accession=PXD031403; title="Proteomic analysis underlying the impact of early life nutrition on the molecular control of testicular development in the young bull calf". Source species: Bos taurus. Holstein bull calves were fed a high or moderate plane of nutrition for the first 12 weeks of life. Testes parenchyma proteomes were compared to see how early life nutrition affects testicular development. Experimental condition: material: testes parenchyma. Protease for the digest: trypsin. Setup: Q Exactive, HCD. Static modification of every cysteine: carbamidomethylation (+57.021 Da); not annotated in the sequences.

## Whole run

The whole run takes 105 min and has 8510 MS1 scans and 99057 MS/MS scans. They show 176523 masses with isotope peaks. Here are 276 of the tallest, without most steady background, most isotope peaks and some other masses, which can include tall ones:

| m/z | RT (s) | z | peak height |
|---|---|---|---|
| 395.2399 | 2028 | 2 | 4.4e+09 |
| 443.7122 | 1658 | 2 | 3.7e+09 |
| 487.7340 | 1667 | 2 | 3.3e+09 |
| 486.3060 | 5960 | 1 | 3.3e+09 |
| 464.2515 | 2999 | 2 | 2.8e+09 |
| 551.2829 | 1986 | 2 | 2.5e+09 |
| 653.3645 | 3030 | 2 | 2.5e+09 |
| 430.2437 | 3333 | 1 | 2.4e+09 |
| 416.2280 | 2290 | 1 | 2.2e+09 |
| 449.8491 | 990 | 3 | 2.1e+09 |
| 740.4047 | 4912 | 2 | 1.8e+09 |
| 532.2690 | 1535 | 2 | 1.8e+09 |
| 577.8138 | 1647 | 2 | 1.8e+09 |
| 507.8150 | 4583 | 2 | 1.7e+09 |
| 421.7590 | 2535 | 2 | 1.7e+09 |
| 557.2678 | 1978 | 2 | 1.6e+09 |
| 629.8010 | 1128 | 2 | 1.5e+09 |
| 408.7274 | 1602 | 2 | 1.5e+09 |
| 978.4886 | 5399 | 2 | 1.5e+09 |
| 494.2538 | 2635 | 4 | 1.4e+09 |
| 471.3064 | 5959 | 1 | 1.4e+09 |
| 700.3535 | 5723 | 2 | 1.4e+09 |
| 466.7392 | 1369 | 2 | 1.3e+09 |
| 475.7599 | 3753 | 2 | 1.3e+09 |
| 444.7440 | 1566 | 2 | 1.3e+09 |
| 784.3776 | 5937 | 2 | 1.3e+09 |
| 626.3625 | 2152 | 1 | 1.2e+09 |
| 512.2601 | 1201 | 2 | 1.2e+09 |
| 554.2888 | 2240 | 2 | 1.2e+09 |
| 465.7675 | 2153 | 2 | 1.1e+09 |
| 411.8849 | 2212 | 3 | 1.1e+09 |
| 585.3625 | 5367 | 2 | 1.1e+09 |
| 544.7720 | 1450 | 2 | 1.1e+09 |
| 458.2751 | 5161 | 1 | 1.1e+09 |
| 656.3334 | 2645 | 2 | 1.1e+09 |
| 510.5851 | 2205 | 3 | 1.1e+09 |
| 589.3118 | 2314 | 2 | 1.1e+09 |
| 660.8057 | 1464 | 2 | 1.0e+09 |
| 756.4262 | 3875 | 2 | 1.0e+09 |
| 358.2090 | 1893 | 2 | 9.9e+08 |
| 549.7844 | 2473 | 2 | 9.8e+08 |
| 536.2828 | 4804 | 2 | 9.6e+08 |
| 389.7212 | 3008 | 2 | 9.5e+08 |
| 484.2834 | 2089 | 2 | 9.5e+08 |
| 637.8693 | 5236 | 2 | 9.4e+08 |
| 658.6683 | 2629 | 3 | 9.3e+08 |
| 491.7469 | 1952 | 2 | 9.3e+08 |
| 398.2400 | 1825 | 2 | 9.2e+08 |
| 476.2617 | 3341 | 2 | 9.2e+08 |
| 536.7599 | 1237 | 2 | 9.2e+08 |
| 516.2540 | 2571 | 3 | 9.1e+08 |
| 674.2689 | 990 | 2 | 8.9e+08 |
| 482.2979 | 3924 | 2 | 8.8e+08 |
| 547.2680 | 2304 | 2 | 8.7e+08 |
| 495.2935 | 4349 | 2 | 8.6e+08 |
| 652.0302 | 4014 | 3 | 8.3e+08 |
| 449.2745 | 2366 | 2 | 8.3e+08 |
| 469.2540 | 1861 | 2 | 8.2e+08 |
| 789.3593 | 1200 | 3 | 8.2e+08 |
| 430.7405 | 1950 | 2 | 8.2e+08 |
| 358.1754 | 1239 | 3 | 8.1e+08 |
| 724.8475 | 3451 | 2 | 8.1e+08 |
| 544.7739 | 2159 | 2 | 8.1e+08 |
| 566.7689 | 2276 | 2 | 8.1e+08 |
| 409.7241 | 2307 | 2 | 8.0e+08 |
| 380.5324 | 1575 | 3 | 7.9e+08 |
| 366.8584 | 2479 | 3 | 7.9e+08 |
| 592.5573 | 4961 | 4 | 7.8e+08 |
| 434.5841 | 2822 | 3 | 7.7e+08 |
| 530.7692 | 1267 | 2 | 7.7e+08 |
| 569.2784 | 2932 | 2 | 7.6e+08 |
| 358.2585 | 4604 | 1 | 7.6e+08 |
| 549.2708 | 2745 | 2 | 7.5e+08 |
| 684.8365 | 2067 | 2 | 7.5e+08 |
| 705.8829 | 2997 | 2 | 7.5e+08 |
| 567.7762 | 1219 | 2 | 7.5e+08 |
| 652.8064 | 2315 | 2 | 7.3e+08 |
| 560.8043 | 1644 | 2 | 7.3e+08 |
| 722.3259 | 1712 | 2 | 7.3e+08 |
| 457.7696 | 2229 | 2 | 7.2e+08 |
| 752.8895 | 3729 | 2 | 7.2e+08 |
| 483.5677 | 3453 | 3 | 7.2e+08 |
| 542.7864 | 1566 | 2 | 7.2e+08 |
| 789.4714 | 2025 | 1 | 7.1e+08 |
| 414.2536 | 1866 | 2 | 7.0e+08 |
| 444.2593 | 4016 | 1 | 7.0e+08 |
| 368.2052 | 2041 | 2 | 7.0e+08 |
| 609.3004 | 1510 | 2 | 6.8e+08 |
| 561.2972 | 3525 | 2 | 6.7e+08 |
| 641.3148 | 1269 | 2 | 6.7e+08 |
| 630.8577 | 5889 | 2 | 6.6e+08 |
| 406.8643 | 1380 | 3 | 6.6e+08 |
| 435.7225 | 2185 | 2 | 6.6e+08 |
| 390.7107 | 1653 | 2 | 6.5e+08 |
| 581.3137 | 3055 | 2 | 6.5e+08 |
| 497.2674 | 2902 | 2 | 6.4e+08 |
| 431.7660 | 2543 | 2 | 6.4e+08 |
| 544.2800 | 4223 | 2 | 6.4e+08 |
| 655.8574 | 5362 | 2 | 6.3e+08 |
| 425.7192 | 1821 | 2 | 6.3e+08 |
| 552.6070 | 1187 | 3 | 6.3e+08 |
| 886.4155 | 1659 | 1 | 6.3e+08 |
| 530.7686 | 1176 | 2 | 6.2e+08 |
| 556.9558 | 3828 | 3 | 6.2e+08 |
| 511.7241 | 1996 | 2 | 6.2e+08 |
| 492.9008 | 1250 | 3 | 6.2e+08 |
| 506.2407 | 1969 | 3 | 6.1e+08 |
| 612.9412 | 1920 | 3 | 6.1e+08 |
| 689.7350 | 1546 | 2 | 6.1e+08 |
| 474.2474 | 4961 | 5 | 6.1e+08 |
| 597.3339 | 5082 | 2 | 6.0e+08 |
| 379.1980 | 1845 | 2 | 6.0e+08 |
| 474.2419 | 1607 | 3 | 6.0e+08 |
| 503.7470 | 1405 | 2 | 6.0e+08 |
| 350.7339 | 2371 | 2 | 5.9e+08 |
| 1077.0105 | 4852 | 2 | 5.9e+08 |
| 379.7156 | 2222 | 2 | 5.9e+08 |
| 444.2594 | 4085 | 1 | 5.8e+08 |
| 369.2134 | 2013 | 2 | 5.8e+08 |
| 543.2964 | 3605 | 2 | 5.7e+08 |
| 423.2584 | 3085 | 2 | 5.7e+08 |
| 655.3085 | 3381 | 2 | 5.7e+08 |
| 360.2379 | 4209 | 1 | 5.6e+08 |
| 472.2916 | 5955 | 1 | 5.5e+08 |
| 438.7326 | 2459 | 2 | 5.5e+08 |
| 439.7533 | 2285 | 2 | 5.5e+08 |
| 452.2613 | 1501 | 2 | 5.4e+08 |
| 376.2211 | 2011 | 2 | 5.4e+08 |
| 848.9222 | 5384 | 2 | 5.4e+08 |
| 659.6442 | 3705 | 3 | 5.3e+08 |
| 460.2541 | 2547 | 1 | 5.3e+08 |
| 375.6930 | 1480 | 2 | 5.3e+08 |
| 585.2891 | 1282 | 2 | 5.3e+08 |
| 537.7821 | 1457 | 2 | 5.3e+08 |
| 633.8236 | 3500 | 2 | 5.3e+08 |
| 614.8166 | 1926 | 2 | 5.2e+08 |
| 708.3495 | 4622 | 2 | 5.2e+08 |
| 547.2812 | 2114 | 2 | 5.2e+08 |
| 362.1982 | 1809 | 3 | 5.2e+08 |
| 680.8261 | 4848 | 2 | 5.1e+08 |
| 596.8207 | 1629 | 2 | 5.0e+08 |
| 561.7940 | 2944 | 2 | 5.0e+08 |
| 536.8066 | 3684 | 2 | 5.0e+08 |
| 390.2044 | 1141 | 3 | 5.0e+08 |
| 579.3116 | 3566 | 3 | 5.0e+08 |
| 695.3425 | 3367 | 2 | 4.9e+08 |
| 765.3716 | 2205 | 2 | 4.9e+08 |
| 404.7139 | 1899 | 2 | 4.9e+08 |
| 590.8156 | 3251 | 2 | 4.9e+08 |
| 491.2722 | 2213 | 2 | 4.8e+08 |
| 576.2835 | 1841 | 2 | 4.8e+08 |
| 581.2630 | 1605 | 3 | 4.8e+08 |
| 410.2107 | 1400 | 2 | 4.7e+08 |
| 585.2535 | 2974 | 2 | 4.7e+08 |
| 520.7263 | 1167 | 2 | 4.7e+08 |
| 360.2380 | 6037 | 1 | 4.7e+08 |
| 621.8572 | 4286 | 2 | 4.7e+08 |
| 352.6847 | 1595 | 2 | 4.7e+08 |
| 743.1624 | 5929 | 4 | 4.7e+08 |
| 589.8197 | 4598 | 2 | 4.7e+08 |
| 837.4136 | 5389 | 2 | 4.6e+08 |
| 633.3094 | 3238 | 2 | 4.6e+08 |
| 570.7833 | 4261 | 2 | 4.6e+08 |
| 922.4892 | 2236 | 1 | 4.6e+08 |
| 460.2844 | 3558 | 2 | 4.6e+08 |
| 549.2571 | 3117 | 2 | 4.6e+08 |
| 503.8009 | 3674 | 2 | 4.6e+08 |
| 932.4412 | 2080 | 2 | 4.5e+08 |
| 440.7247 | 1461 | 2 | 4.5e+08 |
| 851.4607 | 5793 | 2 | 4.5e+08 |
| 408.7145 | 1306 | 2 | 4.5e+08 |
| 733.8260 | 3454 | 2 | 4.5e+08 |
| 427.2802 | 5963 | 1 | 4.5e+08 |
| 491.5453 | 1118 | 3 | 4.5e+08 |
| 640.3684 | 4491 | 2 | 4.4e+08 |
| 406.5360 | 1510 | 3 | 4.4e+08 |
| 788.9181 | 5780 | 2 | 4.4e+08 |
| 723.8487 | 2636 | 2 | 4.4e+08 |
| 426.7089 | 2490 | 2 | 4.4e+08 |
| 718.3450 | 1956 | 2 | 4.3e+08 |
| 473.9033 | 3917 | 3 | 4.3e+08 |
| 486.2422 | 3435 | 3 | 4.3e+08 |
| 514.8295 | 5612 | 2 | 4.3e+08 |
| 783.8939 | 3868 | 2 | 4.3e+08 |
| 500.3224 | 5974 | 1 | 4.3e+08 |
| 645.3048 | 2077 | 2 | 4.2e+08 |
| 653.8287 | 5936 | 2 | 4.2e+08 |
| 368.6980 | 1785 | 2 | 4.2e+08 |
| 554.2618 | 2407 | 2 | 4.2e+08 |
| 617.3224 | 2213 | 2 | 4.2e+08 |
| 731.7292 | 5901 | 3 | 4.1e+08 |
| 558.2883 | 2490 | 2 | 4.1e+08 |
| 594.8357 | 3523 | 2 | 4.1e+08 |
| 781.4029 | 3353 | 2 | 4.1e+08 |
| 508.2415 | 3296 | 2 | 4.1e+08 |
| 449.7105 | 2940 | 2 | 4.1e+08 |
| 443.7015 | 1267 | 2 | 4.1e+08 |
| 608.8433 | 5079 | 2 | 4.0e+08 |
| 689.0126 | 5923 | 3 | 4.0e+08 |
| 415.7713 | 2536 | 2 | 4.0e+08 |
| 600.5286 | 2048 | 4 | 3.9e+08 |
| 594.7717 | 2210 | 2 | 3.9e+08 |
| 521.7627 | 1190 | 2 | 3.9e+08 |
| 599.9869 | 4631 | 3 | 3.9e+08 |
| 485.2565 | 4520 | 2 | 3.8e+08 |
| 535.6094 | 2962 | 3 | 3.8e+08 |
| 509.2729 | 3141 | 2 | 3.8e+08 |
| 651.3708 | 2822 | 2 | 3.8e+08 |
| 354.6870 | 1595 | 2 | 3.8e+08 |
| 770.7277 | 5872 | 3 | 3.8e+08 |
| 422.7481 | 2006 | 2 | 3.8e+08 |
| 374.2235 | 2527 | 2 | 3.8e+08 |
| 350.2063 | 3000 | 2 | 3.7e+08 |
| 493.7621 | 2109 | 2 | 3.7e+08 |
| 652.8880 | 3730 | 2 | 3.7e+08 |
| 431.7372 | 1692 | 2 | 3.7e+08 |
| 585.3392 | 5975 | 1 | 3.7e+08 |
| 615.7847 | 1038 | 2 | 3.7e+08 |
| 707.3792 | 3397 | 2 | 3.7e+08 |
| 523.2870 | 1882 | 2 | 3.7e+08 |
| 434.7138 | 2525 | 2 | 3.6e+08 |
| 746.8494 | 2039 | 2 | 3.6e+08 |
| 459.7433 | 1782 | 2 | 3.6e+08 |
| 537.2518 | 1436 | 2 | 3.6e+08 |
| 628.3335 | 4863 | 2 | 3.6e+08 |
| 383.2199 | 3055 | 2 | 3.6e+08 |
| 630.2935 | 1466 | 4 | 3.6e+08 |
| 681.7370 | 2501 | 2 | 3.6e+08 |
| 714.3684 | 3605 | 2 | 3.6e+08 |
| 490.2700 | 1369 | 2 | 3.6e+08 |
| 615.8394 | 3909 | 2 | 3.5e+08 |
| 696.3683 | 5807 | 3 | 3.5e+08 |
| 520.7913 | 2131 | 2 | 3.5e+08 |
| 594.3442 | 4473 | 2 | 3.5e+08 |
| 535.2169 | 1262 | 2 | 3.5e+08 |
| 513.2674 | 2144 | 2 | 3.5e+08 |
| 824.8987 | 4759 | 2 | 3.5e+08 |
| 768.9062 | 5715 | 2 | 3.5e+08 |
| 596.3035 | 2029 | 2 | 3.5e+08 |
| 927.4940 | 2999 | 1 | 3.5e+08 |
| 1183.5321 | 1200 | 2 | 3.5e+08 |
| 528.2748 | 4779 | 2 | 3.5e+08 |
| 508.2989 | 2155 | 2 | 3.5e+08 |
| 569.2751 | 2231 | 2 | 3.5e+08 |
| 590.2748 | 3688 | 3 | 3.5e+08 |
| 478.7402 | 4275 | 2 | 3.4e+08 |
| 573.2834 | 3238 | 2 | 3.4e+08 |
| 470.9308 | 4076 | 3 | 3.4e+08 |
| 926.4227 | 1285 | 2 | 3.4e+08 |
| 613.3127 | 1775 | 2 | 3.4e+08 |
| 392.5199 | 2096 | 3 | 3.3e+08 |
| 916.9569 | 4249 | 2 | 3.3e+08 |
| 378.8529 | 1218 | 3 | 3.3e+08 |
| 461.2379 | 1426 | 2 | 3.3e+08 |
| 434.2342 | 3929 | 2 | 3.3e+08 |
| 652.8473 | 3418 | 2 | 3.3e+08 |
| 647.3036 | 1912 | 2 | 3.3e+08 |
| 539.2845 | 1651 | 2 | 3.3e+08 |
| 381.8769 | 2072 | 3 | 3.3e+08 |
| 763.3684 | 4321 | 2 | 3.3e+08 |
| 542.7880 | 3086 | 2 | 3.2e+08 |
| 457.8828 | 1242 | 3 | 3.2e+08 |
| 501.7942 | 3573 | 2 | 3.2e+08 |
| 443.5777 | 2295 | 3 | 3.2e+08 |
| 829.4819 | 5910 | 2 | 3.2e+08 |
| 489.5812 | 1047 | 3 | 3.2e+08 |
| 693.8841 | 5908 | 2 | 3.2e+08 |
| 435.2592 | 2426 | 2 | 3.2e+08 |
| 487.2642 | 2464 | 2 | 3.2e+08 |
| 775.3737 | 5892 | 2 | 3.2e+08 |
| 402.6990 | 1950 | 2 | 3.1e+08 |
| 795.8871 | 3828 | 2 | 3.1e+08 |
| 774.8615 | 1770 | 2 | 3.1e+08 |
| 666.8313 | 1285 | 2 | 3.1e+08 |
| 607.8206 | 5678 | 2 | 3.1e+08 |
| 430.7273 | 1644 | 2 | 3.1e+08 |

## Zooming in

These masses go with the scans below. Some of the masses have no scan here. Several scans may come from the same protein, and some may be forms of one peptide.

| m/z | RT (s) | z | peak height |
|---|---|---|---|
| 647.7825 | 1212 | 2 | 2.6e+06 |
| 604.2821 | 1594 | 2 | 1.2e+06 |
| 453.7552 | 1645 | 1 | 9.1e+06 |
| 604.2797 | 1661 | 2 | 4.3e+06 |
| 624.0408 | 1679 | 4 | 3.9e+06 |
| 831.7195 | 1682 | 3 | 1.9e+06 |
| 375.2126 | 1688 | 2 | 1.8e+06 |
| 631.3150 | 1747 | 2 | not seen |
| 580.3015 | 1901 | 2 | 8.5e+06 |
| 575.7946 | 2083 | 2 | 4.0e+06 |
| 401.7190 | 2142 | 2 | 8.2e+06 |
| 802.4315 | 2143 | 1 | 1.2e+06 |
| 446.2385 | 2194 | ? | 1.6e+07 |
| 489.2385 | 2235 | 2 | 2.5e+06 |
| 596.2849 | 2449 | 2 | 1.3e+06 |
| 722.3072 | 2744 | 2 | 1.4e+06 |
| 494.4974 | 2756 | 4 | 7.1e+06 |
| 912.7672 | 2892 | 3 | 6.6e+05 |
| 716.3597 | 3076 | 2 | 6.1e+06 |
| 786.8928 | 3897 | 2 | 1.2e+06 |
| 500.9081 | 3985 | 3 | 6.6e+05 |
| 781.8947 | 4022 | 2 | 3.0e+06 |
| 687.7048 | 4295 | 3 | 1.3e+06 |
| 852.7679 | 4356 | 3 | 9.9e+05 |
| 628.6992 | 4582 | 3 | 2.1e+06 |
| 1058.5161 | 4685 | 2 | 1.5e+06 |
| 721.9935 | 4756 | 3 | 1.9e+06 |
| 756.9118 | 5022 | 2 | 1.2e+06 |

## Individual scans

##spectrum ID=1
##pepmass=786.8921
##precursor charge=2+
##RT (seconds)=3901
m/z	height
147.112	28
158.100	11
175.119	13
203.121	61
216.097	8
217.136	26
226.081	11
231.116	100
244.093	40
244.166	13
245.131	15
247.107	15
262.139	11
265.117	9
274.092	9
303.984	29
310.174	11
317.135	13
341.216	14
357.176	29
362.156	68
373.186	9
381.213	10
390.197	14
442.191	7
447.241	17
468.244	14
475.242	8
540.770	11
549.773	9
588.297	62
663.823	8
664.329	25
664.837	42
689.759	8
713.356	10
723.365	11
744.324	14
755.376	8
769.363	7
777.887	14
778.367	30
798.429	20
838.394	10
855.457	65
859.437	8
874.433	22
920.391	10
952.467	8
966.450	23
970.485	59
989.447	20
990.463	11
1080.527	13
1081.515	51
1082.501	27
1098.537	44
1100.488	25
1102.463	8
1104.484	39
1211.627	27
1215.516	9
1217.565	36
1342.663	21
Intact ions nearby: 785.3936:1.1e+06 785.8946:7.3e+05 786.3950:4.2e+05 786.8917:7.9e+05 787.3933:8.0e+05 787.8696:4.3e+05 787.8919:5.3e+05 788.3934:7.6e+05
Interpretation: MVMIQDGPLPTGADK
Confidence: confident
Could also be: nothing close
Protein: FUBP3 protein (FUBP3, A6QP83)
Interpreted peaks: b2 231.116, b3 362.156, y9 855.457, y6 588.297, a2 203.121, y10 970.485, y11-NH3 1081.515, y11 1098.537, internal QD 244.093, p-NH3 2+ 778.367, internal IQD 357.176, y1 147.112, y12 1211.627, internal MI-CO 217.136, y13 1342.663, y8 798.429, a4 447.241, internal MI 245.131, p-H2O 2+ 777.887, y4 390.197, y11-H2O 1080.527, y2 262.139, y11-H2O 2+ 540.770, y11 2+ 549.773, b4 475.242, y10-H2O 952.467, internal QD-CO 216.097, internal PTGAD 442.191

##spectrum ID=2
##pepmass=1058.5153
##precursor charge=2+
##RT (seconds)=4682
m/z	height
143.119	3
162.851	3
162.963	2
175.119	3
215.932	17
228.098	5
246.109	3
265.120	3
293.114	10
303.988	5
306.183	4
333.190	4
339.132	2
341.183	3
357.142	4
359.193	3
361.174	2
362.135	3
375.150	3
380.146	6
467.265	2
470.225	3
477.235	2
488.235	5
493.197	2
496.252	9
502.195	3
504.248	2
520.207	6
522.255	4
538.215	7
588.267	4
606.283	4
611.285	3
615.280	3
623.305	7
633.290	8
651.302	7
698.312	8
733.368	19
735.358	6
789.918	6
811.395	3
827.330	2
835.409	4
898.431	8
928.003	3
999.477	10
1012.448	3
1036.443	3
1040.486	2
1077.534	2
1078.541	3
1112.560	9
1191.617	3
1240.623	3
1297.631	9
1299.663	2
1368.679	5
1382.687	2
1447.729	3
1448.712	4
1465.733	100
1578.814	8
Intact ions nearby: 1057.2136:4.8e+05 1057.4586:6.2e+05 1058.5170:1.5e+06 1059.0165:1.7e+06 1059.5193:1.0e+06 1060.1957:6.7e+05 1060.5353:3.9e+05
Interpretation: YESSALPAGQLTSLSDYASR
Confidence: confident
Could also be: nothing close
Protein: Heat shock protein 75 kDa, mitochondrial (TRAP1, Q2TBI4)
Interpreted peaks: y14 1465.733, y14 2+ 733.368, b2 293.114, y9 999.477, y4 496.252, y10 1112.560, y12 1297.631, y15 1578.814, b6-H2O 633.290, y8 898.431, y6 698.312, a6 623.305, b6 651.302, b5 538.215, b3 380.146, b5-H2O 520.207, y15 2+ 789.918, internal SSA-H2O 228.098, y13 1368.679, y14-NH3 1448.712, y3 333.190, internal SSA 246.109, internal SSAL 359.193, internal ESSA 375.150, y5 611.285, y11 1240.623, a2 265.120, y1 175.119, y14-H2O 1447.729, b3-H2O 362.135, y7 811.395, internal PAGQL 467.265

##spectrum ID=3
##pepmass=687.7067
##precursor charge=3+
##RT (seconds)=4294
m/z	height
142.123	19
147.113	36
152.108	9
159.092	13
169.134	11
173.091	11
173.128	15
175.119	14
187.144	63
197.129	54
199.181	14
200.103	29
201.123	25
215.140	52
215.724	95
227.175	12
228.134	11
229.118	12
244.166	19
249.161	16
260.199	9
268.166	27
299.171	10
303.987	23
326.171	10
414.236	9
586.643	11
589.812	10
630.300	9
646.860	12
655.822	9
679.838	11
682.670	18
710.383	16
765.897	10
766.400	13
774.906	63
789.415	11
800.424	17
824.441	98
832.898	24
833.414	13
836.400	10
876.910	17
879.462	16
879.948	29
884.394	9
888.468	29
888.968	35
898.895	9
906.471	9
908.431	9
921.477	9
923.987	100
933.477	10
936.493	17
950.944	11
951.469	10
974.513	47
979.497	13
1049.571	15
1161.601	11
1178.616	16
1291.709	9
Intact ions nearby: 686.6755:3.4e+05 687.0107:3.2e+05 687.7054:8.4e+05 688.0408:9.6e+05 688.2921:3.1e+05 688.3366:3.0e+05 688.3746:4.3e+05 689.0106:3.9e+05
Interpretation: LTAQVEQLELFQREQTK
Confidence: confident
Could also be: nothing close
Protein: Nuclear mitotic apparatus protein 1 (NUMA1, A0ABI0P0E9)
Interpreted peaks: y15 2+ 923.987, y13 2+ 824.441, y12 2+ 774.906, a2 187.144, b2-H2O 197.129, b2 215.140, y16 2+ 974.513, y1 147.113, y14 2+ iso1 888.968, internal AQ 200.103, y14 2+ 888.468, y14-NH3 2+ 879.948, b3-H2O 268.166, internal VE-CO 201.123, y7 936.493, y9 1178.616, y11 2+ 710.383, y14-H2O 2+ 879.462, y8 1049.571, y12-H2O 2+ iso1 766.400, internal VE 229.118, internal QV 228.134, internal TA 173.091, y6 789.415, y9-NH3 1161.601, y9 2+ 589.812, internal AQV 299.171, y12-H2O 2+ 765.897, y10 1291.709, b4 414.236

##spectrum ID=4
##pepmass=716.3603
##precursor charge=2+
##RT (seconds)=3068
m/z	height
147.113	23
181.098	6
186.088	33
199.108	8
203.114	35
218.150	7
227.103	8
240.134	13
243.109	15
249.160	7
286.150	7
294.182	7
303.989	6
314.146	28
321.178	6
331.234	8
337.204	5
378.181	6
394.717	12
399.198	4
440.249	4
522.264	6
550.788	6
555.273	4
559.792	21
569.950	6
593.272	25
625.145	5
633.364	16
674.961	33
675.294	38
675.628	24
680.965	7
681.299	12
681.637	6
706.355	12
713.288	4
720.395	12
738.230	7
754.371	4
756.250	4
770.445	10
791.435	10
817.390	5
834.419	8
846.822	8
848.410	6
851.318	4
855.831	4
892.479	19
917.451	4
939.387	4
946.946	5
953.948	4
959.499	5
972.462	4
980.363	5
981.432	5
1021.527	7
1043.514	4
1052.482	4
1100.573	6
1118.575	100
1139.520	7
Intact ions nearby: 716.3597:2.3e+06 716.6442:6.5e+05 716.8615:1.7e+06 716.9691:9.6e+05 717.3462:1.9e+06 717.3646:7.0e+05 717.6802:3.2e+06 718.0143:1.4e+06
Interpretation: AGGQPETASPELFK
Confidence: confident
Could also be: nothing close
Protein: Nuclear mitotic apparatus protein 1 (NUMA1, A0ABI0P0E9)
Interpreted peaks: y10 1118.575, b3 186.088, b4 314.146, y1 147.113, y10 2+ 559.792, y8 892.479, y5 633.364, internal GGQ 243.109, y6 720.395, y7 791.435, y2 294.182, y9 1021.527, a4 286.150, y10-H2O 2+ 550.788, y10-H2O 1100.573
Probably mixed in: ASVPTIQDQASAM(+15.99)QLSQCAK, 3+, precursor 717.35. Ions: y2 218.150, y3 378.181, y5 593.272, y6 706.355, y7 834.419, y9 1052.482, y10 1139.520

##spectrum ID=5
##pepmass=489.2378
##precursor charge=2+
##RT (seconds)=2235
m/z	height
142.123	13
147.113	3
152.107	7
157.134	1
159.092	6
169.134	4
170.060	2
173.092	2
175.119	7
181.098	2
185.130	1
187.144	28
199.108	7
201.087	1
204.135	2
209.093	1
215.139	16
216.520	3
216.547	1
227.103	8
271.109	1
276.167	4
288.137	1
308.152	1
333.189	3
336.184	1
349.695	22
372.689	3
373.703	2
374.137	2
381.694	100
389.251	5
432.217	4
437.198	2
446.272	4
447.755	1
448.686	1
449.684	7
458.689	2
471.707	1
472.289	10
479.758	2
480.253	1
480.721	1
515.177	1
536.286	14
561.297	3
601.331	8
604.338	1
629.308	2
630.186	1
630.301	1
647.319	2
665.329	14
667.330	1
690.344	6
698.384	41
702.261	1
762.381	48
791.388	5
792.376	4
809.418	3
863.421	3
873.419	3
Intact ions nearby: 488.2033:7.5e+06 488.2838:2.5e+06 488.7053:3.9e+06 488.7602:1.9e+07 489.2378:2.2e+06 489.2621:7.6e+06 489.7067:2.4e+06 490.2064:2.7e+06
Interpretation: WTEDLGTR
Confidence: probable
Could also be: nothing close
Protein: Beta-glucuronidase (GUSB, A3KMY8)
Interpreted peaks: y1 175.119, y6 690.344, immonium W 159.092, y7 791.388, y2 276.167, y4 446.272, y5 561.297, y3 333.189, p-NH3 2+ 480.721, b2 288.137
Probably mixed in: LTPEM(+15.99)LTR, 2+, precursor 488.76. Ions: b2 215.139, y3 389.251, y4 536.286, y5 665.329, y6 762.381

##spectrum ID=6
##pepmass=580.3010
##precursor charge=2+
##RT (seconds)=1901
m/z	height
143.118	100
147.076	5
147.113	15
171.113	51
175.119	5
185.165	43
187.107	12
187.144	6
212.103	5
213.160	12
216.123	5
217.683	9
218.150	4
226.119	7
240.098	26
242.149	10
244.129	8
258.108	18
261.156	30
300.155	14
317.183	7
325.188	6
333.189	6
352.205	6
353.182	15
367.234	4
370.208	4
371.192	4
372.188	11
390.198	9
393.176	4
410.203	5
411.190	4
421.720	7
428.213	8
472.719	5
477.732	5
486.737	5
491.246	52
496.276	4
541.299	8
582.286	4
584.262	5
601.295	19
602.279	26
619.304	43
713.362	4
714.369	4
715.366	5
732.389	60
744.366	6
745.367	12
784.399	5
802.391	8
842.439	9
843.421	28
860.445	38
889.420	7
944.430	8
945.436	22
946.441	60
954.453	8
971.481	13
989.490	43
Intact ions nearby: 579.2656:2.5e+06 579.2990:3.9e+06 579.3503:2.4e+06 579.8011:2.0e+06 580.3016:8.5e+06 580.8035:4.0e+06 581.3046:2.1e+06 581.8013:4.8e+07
Interpretation: GLEQLQTENK
Confidence: confident
Could also be: nothing close
Protein: Nuclear mitotic apparatus protein 1 (NUMA1, A0ABI0P0E9)
Interpreted peaks: a2 143.118, y6 732.389, y4 491.246, b2 171.113, y5 619.304, y8 989.490, y7 860.445, y2 261.156, y7-NH3 843.421, y5-NH3 602.279, internal EQ-H2O 240.098, y5-H2O 601.295, internal EQ 258.108, internal LEQ-H2O 353.182, y1 147.113, b3 300.155, y8-H2O 971.481, y3-H2O 372.188, internal QL 242.149, y3 390.198, y7-H2O 842.439, y2-NH3 244.129, b5 541.299, b4 428.213, y7-H2O 2+ 421.720, y8-NH3 2+ 486.737, b4-H2O 410.203, y6-NH3 715.366, b4-NH3 411.190, internal QLQ 370.208, internal LEQ 371.192

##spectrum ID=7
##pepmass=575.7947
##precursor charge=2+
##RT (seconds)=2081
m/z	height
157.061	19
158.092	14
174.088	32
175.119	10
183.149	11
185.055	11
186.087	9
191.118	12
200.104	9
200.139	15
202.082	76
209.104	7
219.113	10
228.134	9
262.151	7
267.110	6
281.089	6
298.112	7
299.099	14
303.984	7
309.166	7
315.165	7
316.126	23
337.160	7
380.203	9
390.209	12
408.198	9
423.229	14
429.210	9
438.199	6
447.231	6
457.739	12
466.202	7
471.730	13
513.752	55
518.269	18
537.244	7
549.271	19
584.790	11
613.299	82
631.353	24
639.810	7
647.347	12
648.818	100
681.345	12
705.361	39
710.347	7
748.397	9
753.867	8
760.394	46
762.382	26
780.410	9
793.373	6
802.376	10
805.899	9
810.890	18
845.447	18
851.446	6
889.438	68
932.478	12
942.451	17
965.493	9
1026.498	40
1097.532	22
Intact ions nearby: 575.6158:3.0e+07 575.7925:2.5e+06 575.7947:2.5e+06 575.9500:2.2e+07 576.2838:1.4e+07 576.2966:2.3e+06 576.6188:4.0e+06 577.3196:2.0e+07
Interpretation: AFSPTTVNTGR
Confidence: probable
Could also be: nothing close
Interpreted peaks: y8 845.447, y8 2+ 423.229, y1-NH3 158.092, y6 647.347, y9 932.478, y9-H2O 2+ 457.739, a2 191.118, b2 219.113, y1 175.119, y7 748.397, y4 447.231
Probably mixed in: NSNLAGAAHEELQQSR, 3+, precursor 575.61. Ions: b2 202.082, y2 262.151, b3 316.126, y3 390.209, b4 429.210, y4 518.269, y5 631.353, y6 760.394, y7 889.438, y8 1026.498, y9 1097.532

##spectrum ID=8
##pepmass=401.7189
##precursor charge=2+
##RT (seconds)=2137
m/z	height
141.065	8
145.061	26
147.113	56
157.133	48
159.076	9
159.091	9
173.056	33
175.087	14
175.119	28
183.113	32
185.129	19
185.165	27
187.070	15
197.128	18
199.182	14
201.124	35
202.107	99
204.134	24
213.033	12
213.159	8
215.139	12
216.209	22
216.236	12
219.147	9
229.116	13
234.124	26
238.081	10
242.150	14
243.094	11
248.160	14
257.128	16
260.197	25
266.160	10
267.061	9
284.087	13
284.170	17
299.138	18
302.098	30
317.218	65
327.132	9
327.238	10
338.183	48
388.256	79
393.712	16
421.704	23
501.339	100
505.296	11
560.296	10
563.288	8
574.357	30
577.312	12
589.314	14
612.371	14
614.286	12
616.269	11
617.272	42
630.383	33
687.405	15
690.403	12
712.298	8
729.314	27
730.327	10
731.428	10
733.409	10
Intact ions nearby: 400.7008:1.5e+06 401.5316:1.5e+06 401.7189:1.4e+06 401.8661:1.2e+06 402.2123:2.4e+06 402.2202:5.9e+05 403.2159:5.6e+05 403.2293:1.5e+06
Interpretation: DGELAGLK
Confidence: confident
Could also be: nothing close
Protein: Nuclear mitotic apparatus protein 1 (NUMA1, A0ABI0P0E9)
Interpreted peaks: y5 501.339, y4 388.256, y3 317.218, y1 147.113, b2 173.056, y6 630.383, b3 302.098, a2 145.061, y2 260.197, y7 687.405, y6-H2O 612.371, internal LAG 242.150, b3-H2O 284.087

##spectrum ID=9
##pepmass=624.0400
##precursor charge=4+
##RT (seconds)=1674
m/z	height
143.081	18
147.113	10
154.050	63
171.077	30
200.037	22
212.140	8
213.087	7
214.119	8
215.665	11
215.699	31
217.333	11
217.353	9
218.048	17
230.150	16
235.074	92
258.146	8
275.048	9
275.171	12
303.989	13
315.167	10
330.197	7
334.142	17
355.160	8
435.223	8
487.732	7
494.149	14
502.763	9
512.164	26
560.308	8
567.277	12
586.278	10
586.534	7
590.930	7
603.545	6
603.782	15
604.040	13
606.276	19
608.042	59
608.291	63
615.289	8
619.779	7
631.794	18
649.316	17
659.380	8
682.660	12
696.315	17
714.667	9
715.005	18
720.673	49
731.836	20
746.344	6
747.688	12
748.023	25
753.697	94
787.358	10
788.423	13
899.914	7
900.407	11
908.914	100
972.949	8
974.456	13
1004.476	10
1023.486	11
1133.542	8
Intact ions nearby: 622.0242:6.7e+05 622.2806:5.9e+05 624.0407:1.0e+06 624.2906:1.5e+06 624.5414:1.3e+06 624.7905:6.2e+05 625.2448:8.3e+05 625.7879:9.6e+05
Interpretation: SM(+15.99)VNTKPEQAEEESEEVREQK
Confidence: confident
Could also be: nothing close
Protein: Hsp90 co-chaperone Cdc37 (CDC37, Q5EAC6)
Interpreted peaks: y15 2+ 908.914, y19 3+ 753.697, b2 235.074, p-CH4SO 4+ iso1 608.291, p-CH4SO 4+ 608.042, y18 3+ 720.673, b2-CH4SO 171.077, y12 2+ 731.836, y15 3+ 606.276, y10 2+ 631.794, y11 2+ 696.315, b3 334.142, internal TK 230.150, y6 788.423, y9 2+ 567.277, y2 275.171, y17 3+ 682.660, y15-NH3 2+ 900.407, y17 2+ 1023.486, internal VNT 315.167, y13-NH3 2+ 787.358, y1 147.113, y4 560.308, internal PEQ 355.160, internal TK-H2O 212.140, y2-NH3 258.146, y16 2+ 972.949, y5 659.380, y9 1133.542, internal VN 214.119, y15-H2O 2+ 899.914, y5 2+ 330.197, p-NH3 4+ 619.779

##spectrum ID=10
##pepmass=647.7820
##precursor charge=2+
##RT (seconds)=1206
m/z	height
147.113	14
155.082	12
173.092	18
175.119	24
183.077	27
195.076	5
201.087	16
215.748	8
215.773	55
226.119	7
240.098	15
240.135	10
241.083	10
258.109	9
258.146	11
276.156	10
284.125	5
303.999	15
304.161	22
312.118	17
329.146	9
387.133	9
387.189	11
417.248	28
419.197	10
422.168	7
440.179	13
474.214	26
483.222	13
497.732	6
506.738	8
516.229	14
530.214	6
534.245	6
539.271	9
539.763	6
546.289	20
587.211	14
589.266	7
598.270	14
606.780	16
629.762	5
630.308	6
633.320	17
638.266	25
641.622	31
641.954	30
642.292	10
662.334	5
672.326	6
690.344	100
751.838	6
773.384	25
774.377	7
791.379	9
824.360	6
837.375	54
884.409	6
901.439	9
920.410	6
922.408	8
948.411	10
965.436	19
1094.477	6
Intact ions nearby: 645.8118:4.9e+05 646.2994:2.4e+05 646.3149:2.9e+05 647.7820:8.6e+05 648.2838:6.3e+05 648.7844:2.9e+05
Interpretation: EAEQM(+15.99)GSELER
Confidence: confident
Could also be: nothing close
Protein: Nuclear mitotic apparatus protein 1 (NUMA1, A0ABI0P0E9)
Interpreted peaks: y6 690.344, y7 837.375, y3 417.248, b2-H2O 183.077, y8-H2O 2+ 474.214, y7-CH4SO 773.384, y1 175.119, y2 304.161, y4 546.289, y8 965.436, a2 173.092, b3-H2O 312.118, y5 633.320, b2 201.087, internal EQ-H2O 240.098, b5-H2O 587.211, y8 2+ 483.222, b4-H2O 440.179, internal GSEL 387.189, y7 2+ 419.197, y8-NH3 948.411, internal EQ 258.109, y8-CH4SO 901.439, internal AEQ 329.146, y9 1094.477, y6-H2O 672.326

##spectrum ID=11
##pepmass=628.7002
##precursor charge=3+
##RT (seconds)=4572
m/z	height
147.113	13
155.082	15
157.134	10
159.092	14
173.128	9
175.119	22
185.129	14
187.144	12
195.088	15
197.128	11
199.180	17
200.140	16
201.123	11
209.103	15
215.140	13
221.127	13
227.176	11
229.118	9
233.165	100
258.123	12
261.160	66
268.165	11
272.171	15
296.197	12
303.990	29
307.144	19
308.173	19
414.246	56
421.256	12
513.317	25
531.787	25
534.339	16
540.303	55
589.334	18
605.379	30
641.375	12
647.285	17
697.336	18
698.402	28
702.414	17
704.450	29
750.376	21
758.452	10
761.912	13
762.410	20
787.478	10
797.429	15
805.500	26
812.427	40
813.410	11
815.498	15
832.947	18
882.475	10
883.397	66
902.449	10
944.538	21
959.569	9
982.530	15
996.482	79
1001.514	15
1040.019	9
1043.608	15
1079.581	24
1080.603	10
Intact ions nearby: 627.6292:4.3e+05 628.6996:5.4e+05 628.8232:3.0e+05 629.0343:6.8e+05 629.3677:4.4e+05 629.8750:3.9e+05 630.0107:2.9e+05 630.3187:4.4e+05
Interpretation: GHLLLAVTPGLNGQVPAAR
Confidence: confident
Could also be: nothing close
Protein: TAP binding protein (TAPBP, A0AAA9SIH1)
Interpreted peaks: y4 414.246, y11 2+ 540.303, y8 812.427, b6 605.379, b7 704.450, y7 698.402, b8 805.500, y5 513.317, y11-NH3 2+ 531.787, y11 1079.581, y1 175.119, b3 308.173, b5 534.339, b2 195.088, y10 982.530, b4 421.256, y6 641.375, internal PGL 268.165, b8-H2O 787.478, b10 959.569

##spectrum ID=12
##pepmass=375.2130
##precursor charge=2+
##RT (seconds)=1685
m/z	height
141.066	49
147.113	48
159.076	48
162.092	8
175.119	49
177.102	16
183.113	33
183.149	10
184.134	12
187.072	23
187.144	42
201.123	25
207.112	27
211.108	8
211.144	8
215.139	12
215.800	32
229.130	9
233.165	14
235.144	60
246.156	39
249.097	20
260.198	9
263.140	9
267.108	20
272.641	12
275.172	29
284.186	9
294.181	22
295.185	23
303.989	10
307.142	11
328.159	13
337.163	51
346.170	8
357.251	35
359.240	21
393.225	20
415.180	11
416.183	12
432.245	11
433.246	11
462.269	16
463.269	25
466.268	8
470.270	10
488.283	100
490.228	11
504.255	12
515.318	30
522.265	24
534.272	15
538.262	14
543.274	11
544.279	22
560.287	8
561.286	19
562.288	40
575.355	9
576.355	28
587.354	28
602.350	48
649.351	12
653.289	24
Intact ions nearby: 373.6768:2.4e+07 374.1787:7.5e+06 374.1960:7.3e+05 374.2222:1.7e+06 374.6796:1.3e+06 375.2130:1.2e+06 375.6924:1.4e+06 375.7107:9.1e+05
Interpretation: FSSAPIK
Confidence: probable
Could also be: nothing close
Protein: Protein phosphatase 1 regulatory subunit 9A (PPP1R9A, A0A3Q1LTT3)
Interpreted peaks: y1 147.113, y6 602.350, y3 357.251, y5 515.318, a2 207.112, b5 490.228, y2 260.198

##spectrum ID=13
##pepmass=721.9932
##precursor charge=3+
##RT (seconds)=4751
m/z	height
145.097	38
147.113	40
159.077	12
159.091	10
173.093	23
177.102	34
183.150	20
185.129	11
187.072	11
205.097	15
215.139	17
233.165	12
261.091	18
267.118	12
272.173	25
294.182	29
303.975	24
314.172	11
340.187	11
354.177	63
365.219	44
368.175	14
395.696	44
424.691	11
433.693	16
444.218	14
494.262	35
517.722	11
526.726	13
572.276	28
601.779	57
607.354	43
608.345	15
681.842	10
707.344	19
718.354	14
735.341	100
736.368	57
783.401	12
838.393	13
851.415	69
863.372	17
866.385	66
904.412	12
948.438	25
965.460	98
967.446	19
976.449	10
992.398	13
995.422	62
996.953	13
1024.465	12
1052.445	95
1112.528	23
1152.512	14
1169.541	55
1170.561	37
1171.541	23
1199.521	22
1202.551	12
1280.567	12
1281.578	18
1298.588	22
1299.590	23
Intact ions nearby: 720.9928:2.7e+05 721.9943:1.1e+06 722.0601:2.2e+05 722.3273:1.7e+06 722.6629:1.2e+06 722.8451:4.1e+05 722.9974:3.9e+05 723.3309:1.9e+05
Interpretation: TADRQYMEGFNDELEAFK
Confidence: confident
Could also be: nothing close
Protein: Hsp90 co-chaperone Cdc37 (CDC37, Q5EAC6)
Interpreted peaks: b6 735.341, y8 965.460, b9 1052.445, y7 851.415, b7 866.385, b8 995.422, y10 1169.541, y3 365.219, y5 607.354, y1 147.113, a2 145.097, y4 494.262, internal GF-CO 177.102, y2 294.182, b5 572.276, y8-NH3 948.438, y11 iso1 1299.590, b2 173.093, y9 1112.528, y11 1298.588, b10 1199.521, a6 707.344, y11-NH3 1281.578, internal ME 261.091, b7 2+ 433.693, internal GF 205.097, b6 2+ 368.175, y10-NH3 1152.512, b4 444.218, b9 2+ 526.726, a7 838.393, internal AD-CO 159.077, y11-H2O 1280.567, internal LEA 314.172, b9-H2O 2+ 517.722, internal AD 187.072, b7-H2O 2+ 424.691

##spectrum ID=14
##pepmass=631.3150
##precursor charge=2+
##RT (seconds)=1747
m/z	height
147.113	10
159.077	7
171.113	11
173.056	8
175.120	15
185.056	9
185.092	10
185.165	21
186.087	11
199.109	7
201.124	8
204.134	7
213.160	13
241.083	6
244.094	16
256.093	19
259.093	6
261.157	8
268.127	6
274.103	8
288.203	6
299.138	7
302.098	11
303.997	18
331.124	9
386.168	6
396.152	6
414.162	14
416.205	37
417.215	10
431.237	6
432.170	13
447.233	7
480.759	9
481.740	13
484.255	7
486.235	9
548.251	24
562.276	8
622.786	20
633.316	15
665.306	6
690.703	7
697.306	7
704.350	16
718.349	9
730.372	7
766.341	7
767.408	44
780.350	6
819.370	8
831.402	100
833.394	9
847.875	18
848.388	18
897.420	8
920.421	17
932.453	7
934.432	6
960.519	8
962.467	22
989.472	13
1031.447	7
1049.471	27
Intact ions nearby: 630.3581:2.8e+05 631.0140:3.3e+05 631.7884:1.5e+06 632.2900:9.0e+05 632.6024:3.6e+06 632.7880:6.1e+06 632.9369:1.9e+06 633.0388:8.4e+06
Interpretation: LVESEAAMQQR
Confidence: confident
Could also be: nothing close
Protein: Protein phosphatase 1 regulatory subunit 9A (PPP1R9A, A0A3Q1LTT3)
Interpreted peaks: b8 831.402, y9 1049.471, a2 185.165, y8 920.421, y6 704.350, y5 633.316, y1 175.120, b2 213.160, y7 833.394, y4 562.276, y9-H2O 1031.447, y3 431.237

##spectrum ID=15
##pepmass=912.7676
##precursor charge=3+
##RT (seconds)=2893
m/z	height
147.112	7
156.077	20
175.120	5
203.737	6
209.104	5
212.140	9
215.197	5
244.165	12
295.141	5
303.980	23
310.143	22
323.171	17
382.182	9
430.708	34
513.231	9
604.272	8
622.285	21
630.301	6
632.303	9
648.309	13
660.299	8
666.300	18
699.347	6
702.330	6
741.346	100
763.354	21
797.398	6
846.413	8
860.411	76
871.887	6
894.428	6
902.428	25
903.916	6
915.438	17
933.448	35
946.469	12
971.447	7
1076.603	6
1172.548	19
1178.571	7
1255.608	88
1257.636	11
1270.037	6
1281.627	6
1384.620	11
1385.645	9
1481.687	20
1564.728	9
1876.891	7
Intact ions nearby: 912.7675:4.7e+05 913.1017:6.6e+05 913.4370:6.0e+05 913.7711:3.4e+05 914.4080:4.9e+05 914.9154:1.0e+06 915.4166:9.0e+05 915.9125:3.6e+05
Interpretation: HATPGPSPTSPPQPPDPSQPPPGPMQH
Confidence: probable
Could also be: nothing close
Protein: E3 ubiquitin-protein ligase PPP1R11 (A0AAA9TT39)
Interpreted peaks: y14 2+ 741.346, b13 1255.608, y8 860.411, b10 933.448, y8 2+ 430.708, y17 2+ 902.428, internal PPD 310.143, y7 763.354, internal PPDPSQ 622.285, y14 1481.687, y1 156.077, y11 1172.548, y6 666.300, internal PPQ 323.171, b10-H2O 915.438, b7 648.309, y13 1384.620, b16 1564.728, y7 2+ 382.182, internal PPQPPD 632.303, b9 846.413, y9-NH3 971.447, b19 1876.891, b7-H2O 630.301, b2 209.104

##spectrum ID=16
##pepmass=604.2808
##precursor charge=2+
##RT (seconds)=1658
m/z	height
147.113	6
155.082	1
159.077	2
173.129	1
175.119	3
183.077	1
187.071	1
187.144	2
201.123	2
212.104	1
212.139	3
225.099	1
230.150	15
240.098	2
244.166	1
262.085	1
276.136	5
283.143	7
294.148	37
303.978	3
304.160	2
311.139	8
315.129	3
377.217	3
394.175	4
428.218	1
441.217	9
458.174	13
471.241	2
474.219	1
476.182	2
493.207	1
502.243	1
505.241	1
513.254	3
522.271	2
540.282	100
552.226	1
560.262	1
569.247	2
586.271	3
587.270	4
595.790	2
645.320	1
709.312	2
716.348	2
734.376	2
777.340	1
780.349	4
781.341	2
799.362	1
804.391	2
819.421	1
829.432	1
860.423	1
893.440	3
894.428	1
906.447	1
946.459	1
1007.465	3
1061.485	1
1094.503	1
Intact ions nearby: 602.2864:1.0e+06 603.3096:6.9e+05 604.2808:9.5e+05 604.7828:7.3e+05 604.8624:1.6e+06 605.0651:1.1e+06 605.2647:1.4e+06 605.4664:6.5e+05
Interpretation: DAQIAMM(+15.99)QQR
Confidence: possible
Could also be: DAQIAM(+15.99)MQQR (possible)
Same sequence; the site is what is uncertain.
Protein: Nuclear mitotic apparatus protein 1 (NUMA1, A0ABI0P0E9)
Interpreted peaks (top candidate): y6 780.349, y7 893.440, y1 175.119, b3 315.129, y6-CH4SO 716.348, a2 159.077, y5 709.312, y4-H2O 560.262, b2 187.071, b4 428.218, y7-CH4SO 829.432

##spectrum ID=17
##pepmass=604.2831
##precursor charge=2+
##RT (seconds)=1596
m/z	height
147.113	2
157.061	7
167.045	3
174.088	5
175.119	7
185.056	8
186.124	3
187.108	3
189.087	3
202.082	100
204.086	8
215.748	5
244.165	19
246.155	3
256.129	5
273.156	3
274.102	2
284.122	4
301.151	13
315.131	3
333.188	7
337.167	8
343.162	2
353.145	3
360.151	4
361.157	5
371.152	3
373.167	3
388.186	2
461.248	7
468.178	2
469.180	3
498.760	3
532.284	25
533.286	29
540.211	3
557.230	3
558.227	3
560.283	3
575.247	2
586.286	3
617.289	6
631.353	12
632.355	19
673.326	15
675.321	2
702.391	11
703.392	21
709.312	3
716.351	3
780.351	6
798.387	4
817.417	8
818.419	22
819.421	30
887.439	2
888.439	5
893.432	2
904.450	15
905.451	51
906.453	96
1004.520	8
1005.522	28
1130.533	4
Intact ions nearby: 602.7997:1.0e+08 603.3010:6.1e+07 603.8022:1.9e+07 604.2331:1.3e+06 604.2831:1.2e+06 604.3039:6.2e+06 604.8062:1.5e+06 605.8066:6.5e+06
Interpretation: DAQIAM(+15.99)MQQR
Confidence: possible
Could also be: DAQIAMM(+15.99)QQR (possible)
Same sequence; the site is what is uncertain.
Protein: Nuclear mitotic apparatus protein 1 (NUMA1, A0ABI0P0E9)
Interpreted peaks (top candidate): y1 175.119, y6 780.351, b3 315.131, y5 709.312, y6-CH4SO 716.351, y7 893.432

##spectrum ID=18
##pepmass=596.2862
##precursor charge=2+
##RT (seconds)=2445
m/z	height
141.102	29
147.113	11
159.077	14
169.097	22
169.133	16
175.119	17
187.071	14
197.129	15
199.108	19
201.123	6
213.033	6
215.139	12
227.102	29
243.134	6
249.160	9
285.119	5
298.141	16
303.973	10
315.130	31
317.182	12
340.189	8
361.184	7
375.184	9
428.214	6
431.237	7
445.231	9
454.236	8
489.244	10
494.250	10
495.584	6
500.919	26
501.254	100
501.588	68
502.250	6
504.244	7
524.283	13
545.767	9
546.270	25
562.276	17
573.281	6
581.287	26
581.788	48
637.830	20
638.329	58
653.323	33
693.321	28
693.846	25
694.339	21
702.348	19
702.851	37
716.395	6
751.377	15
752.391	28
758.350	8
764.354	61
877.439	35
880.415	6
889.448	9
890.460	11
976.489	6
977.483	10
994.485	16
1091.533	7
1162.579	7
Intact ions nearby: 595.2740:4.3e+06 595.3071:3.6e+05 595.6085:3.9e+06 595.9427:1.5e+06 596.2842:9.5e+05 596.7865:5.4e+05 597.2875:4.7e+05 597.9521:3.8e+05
Interpretation: DAQIAMMQQR
Confidence: confident
Could also be: nothing close
Protein: Nuclear mitotic apparatus protein 1 (NUMA1, A0ABI0P0E9)
Interpreted peaks: y6 764.354, y7 877.439, b3 315.130, y5 693.321, y1 175.119, y4 562.276, b2 187.071, a2 159.077, y3 431.237, b4 428.214

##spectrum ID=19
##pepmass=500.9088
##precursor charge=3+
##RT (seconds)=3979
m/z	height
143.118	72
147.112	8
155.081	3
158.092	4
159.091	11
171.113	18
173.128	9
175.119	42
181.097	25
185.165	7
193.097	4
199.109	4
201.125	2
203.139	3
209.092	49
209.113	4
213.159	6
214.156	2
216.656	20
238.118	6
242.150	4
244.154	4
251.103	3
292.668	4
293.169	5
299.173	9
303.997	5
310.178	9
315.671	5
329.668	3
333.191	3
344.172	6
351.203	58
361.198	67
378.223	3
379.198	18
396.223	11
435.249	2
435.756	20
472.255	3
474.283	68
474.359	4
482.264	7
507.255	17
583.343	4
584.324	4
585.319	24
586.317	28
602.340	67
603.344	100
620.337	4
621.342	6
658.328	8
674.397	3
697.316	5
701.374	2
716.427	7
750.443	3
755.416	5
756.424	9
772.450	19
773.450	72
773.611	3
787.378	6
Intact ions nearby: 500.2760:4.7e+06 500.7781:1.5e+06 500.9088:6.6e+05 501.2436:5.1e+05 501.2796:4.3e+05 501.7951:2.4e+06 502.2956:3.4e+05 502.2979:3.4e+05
Interpretation: SLRDWEQFEYK
Confidence: probable
Could also be: nothing close
Protein: Nuclear mitotic apparatus protein 1 (NUMA1, A0ABI0P0E9)
Interpreted peaks: immonium W 159.091, a2 173.128, y2 310.178, y1 147.112, b5 658.328, b6 787.378, y5-NH3 697.316, b4 472.255, b5 2+ 329.668, b2 201.125

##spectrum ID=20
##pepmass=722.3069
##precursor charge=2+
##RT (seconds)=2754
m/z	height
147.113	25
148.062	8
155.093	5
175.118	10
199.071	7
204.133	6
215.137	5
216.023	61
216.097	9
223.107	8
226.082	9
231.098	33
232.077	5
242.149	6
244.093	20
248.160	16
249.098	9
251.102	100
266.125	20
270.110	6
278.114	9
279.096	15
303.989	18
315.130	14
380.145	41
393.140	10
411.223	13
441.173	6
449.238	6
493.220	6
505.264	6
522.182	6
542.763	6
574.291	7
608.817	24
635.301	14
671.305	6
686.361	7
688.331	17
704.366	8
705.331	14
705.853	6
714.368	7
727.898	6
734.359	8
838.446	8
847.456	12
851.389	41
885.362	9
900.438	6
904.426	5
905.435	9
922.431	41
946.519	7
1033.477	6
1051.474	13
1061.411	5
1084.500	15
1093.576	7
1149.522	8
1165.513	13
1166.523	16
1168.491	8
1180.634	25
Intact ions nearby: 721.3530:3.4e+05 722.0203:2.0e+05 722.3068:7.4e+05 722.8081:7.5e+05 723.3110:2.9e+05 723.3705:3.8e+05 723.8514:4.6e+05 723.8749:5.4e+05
Interpretation: DYNEAYNYYTK
Confidence: confident
Could also be: nothing close
Protein: DnaJ homolog subfamily C member 7 (DNAJC7, F1N7H0)
Interpreted peaks: a2 251.102, y7 922.431, y6 851.389, y1 147.113, y5 688.331, y2 248.160, y9 iso1 1166.523, b2 279.096, internal NEA 315.130, y3 411.223, y8 1051.474, y9 1165.513, b3 393.140, y4 574.291, internal YNY 441.173, b4 522.182, y5-NH3 671.305, y7-H2O 904.426

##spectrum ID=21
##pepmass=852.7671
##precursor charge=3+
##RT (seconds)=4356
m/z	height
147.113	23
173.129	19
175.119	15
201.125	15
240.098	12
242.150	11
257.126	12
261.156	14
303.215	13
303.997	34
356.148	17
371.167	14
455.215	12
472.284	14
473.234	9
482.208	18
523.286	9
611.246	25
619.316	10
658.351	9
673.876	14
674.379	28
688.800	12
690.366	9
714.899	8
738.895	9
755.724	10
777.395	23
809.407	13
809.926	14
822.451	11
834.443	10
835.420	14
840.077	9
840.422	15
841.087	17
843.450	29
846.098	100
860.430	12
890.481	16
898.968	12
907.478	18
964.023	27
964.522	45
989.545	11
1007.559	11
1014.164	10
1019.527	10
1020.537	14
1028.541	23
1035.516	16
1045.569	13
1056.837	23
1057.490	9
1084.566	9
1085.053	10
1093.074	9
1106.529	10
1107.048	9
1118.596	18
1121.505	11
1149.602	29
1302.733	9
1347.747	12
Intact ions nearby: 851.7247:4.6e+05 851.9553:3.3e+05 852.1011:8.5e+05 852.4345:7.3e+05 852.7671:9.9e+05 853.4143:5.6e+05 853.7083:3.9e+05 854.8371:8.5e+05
Interpretation: QQNQELQEQLRGLEQLQTENK picked at isotope +2
Confidence: probable
Could also be: nothing close
Protein: Nuclear mitotic apparatus protein 1 (NUMA1, A0ABI0P0E9)
Interpreted peaks: p-H2O 3+ 846.098, y16 2+ iso1 964.522, y19 2+ 1149.602, y14 2+ 843.450, y16 2+ 964.023, b5-NH3 611.246, y17 2+ 1028.541, y1 147.113, y15 2+ 907.478, b4-NH3 482.208, y2 261.156, b3 371.167, b2-NH3 240.098, y15-NH3 2+ 898.968, b2 257.126, internal LQ 242.150, y17-H2O 2+ 1019.527, y14-H2O 2+ 834.443, y5 619.316, y9-H2O 1084.566, y4-H2O 473.234, y11 2+ 658.351, y12 2+ 714.899

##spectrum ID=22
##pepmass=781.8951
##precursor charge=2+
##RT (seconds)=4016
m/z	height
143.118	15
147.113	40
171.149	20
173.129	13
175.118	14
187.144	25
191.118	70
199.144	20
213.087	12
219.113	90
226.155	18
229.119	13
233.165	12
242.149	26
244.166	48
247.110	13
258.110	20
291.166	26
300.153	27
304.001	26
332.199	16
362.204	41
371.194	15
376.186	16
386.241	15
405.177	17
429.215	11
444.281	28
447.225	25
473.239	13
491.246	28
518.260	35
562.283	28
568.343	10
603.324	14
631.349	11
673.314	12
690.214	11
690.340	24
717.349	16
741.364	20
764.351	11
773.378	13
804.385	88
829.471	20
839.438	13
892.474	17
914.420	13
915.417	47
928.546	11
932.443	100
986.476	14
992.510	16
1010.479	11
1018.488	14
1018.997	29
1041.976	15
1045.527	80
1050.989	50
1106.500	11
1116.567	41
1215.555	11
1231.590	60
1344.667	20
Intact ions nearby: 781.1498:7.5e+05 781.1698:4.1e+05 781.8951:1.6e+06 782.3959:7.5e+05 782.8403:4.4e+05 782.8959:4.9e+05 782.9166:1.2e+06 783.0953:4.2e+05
Interpretation: AFLDALQNQAEAGSK
Confidence: confident
Could also be: nothing close
Protein: Heat shock protein 75 kDa, mitochondrial (TRAP1, Q2TBI4)
Interpreted peaks: y9 932.443, b2 219.113, y8 804.385, y10 1045.527, a2 191.118, y12 1231.590, y9-NH3 915.417, y11 1116.567, y4 362.204, y1 147.113, b5 518.260, y5 491.246, y6 562.283, internal LDA 300.153, internal LQ 242.149, y3 291.166, b4 447.225, y7 690.340, y13 1344.667, internal EAG 258.110, internal FLD 376.186, b3 332.199, y5-H2O 473.239, p-NH3 2+ 773.378, internal LD 229.119, y7-NH3 673.314, b4-H2O 429.215, b6 631.349

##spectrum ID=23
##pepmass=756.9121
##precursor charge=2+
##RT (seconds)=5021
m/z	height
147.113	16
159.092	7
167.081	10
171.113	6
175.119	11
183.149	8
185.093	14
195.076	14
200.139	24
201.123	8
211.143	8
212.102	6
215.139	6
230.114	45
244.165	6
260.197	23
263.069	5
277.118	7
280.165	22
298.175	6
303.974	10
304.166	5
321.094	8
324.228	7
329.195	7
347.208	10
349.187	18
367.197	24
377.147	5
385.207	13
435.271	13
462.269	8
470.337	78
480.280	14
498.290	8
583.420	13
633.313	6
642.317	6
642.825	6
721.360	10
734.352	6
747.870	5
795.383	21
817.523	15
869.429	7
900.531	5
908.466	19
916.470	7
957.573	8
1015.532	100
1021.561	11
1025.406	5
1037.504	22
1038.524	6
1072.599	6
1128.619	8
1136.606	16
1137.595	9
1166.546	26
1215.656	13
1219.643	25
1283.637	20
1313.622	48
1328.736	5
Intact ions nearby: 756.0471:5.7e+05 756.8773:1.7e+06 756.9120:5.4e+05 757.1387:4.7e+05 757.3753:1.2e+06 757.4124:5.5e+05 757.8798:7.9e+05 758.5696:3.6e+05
Interpretation: PSLSLPAITDEEIK
Confidence: confident
Could also be: nothing close
Protein: Nuclear mitotic apparatus protein 1 (NUMA1, A0ABI0P0E9)
Interpreted peaks: y9 1015.532, b4-H2O 367.197, y2 260.197, b3-H2O 280.165, y1 147.113, b5-H2O 480.280, b2 185.093, y11 1215.656, b4 385.207, b2-H2O 167.081, y10 1128.619, b5 498.290, b3 298.175, y5 633.313, y6 734.352, y12 1328.736

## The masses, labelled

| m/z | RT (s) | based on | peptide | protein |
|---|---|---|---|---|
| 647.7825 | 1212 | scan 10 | EAEQM(+15.99)GSELER | NUMA1 |
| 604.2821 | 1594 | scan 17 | DAQIAM(+15.99)MQQR (site uncertain) | NUMA1 |
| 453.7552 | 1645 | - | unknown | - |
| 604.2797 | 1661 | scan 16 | DAQIAMM(+15.99)QQR (site uncertain) | NUMA1 |
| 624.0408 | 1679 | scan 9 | SM(+15.99)VNTKPEQAEEESEEVREQK | CDC37 |
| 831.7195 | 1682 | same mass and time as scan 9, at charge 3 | SM(+15.99)VNTKPEQAEEESEEVREQK | CDC37 |
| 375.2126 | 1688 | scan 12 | FSSAPIK | PPP1R9A |
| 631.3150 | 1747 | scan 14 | LVESEAAMQQR | PPP1R9A |
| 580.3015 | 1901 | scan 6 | GLEQLQTENK | NUMA1 |
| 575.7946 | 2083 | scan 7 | AFSPTTVNTGR | - |
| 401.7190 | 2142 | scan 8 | DGELAGLK | NUMA1 |
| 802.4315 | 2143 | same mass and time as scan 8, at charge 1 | DGELAGLK | NUMA1 |
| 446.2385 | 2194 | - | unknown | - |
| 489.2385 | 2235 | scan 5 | WTEDLGTR | GUSB |
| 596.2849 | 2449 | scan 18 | DAQIAMMQQR | NUMA1 |
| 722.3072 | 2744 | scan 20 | DYNEAYNYYTK | DNAJC7 |
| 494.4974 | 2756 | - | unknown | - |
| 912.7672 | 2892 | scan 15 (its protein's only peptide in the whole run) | HATPGPSPTSPPQPPDPSQPPPGPMQH | E3 ubiquitin-protein ligase PPP1R11 (A0AAA9TT39) (rests on one peptide) |
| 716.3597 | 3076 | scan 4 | AGGQPETASPELFK | NUMA1 |
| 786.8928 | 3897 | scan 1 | MVMIQDGPLPTGADK | FUBP3 |
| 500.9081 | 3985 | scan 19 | SLRDWEQFEYK | NUMA1 |
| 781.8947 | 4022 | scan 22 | AFLDALQNQAEAGSK | TRAP1 |
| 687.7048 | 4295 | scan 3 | LTAQVEQLELFQREQTK | NUMA1 |
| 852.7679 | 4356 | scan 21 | QQNQELQEQLRGLEQLQTENK picked at isotope +2 | NUMA1 |
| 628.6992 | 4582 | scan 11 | GHLLLAVTPGLNGQVPAAR | TAPBP |
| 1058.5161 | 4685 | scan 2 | YESSALPAGQLTSLSDYASR | TRAP1 |
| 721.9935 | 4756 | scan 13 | TADRQYMEGFNDELEAFK | CDC37 |
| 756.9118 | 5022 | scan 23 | PSLSLPAITDEEIK | NUMA1 |

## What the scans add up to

- Scans 2 and 22: 2 peptides of Heat shock protein 75 kDa, mitochondrial (TRAP1, Q2TBI4). These scans cover residues 181-195 and 469-488 of its 703 residues.
- Scans 3, 4, 6, 8, 10, 16, 17, 18, 19, 21 and 23: 9 peptides of Nuclear mitotic apparatus protein 1 (NUMA1, A0ABI0P0E9). These scans cover residues 112-122, 247-256, 517-524, 925-938, 972-982, 1532-1548, 1624-1644 and 1942-1955 of its 2114 residues.
- Scans 9 and 13: 2 peptides of Hsp90 co-chaperone Cdc37 (CDC37, Q5EAC6). These scans cover residues 129-149 and 245-262 of its 380 residues.
- Scans 12 and 14: 2 peptides of Protein phosphatase 1 regulatory subunit 9A (PPP1R9A, A0A3Q1LTT3). These scans cover residues 351-361 and 459-465 of its 1334 residues.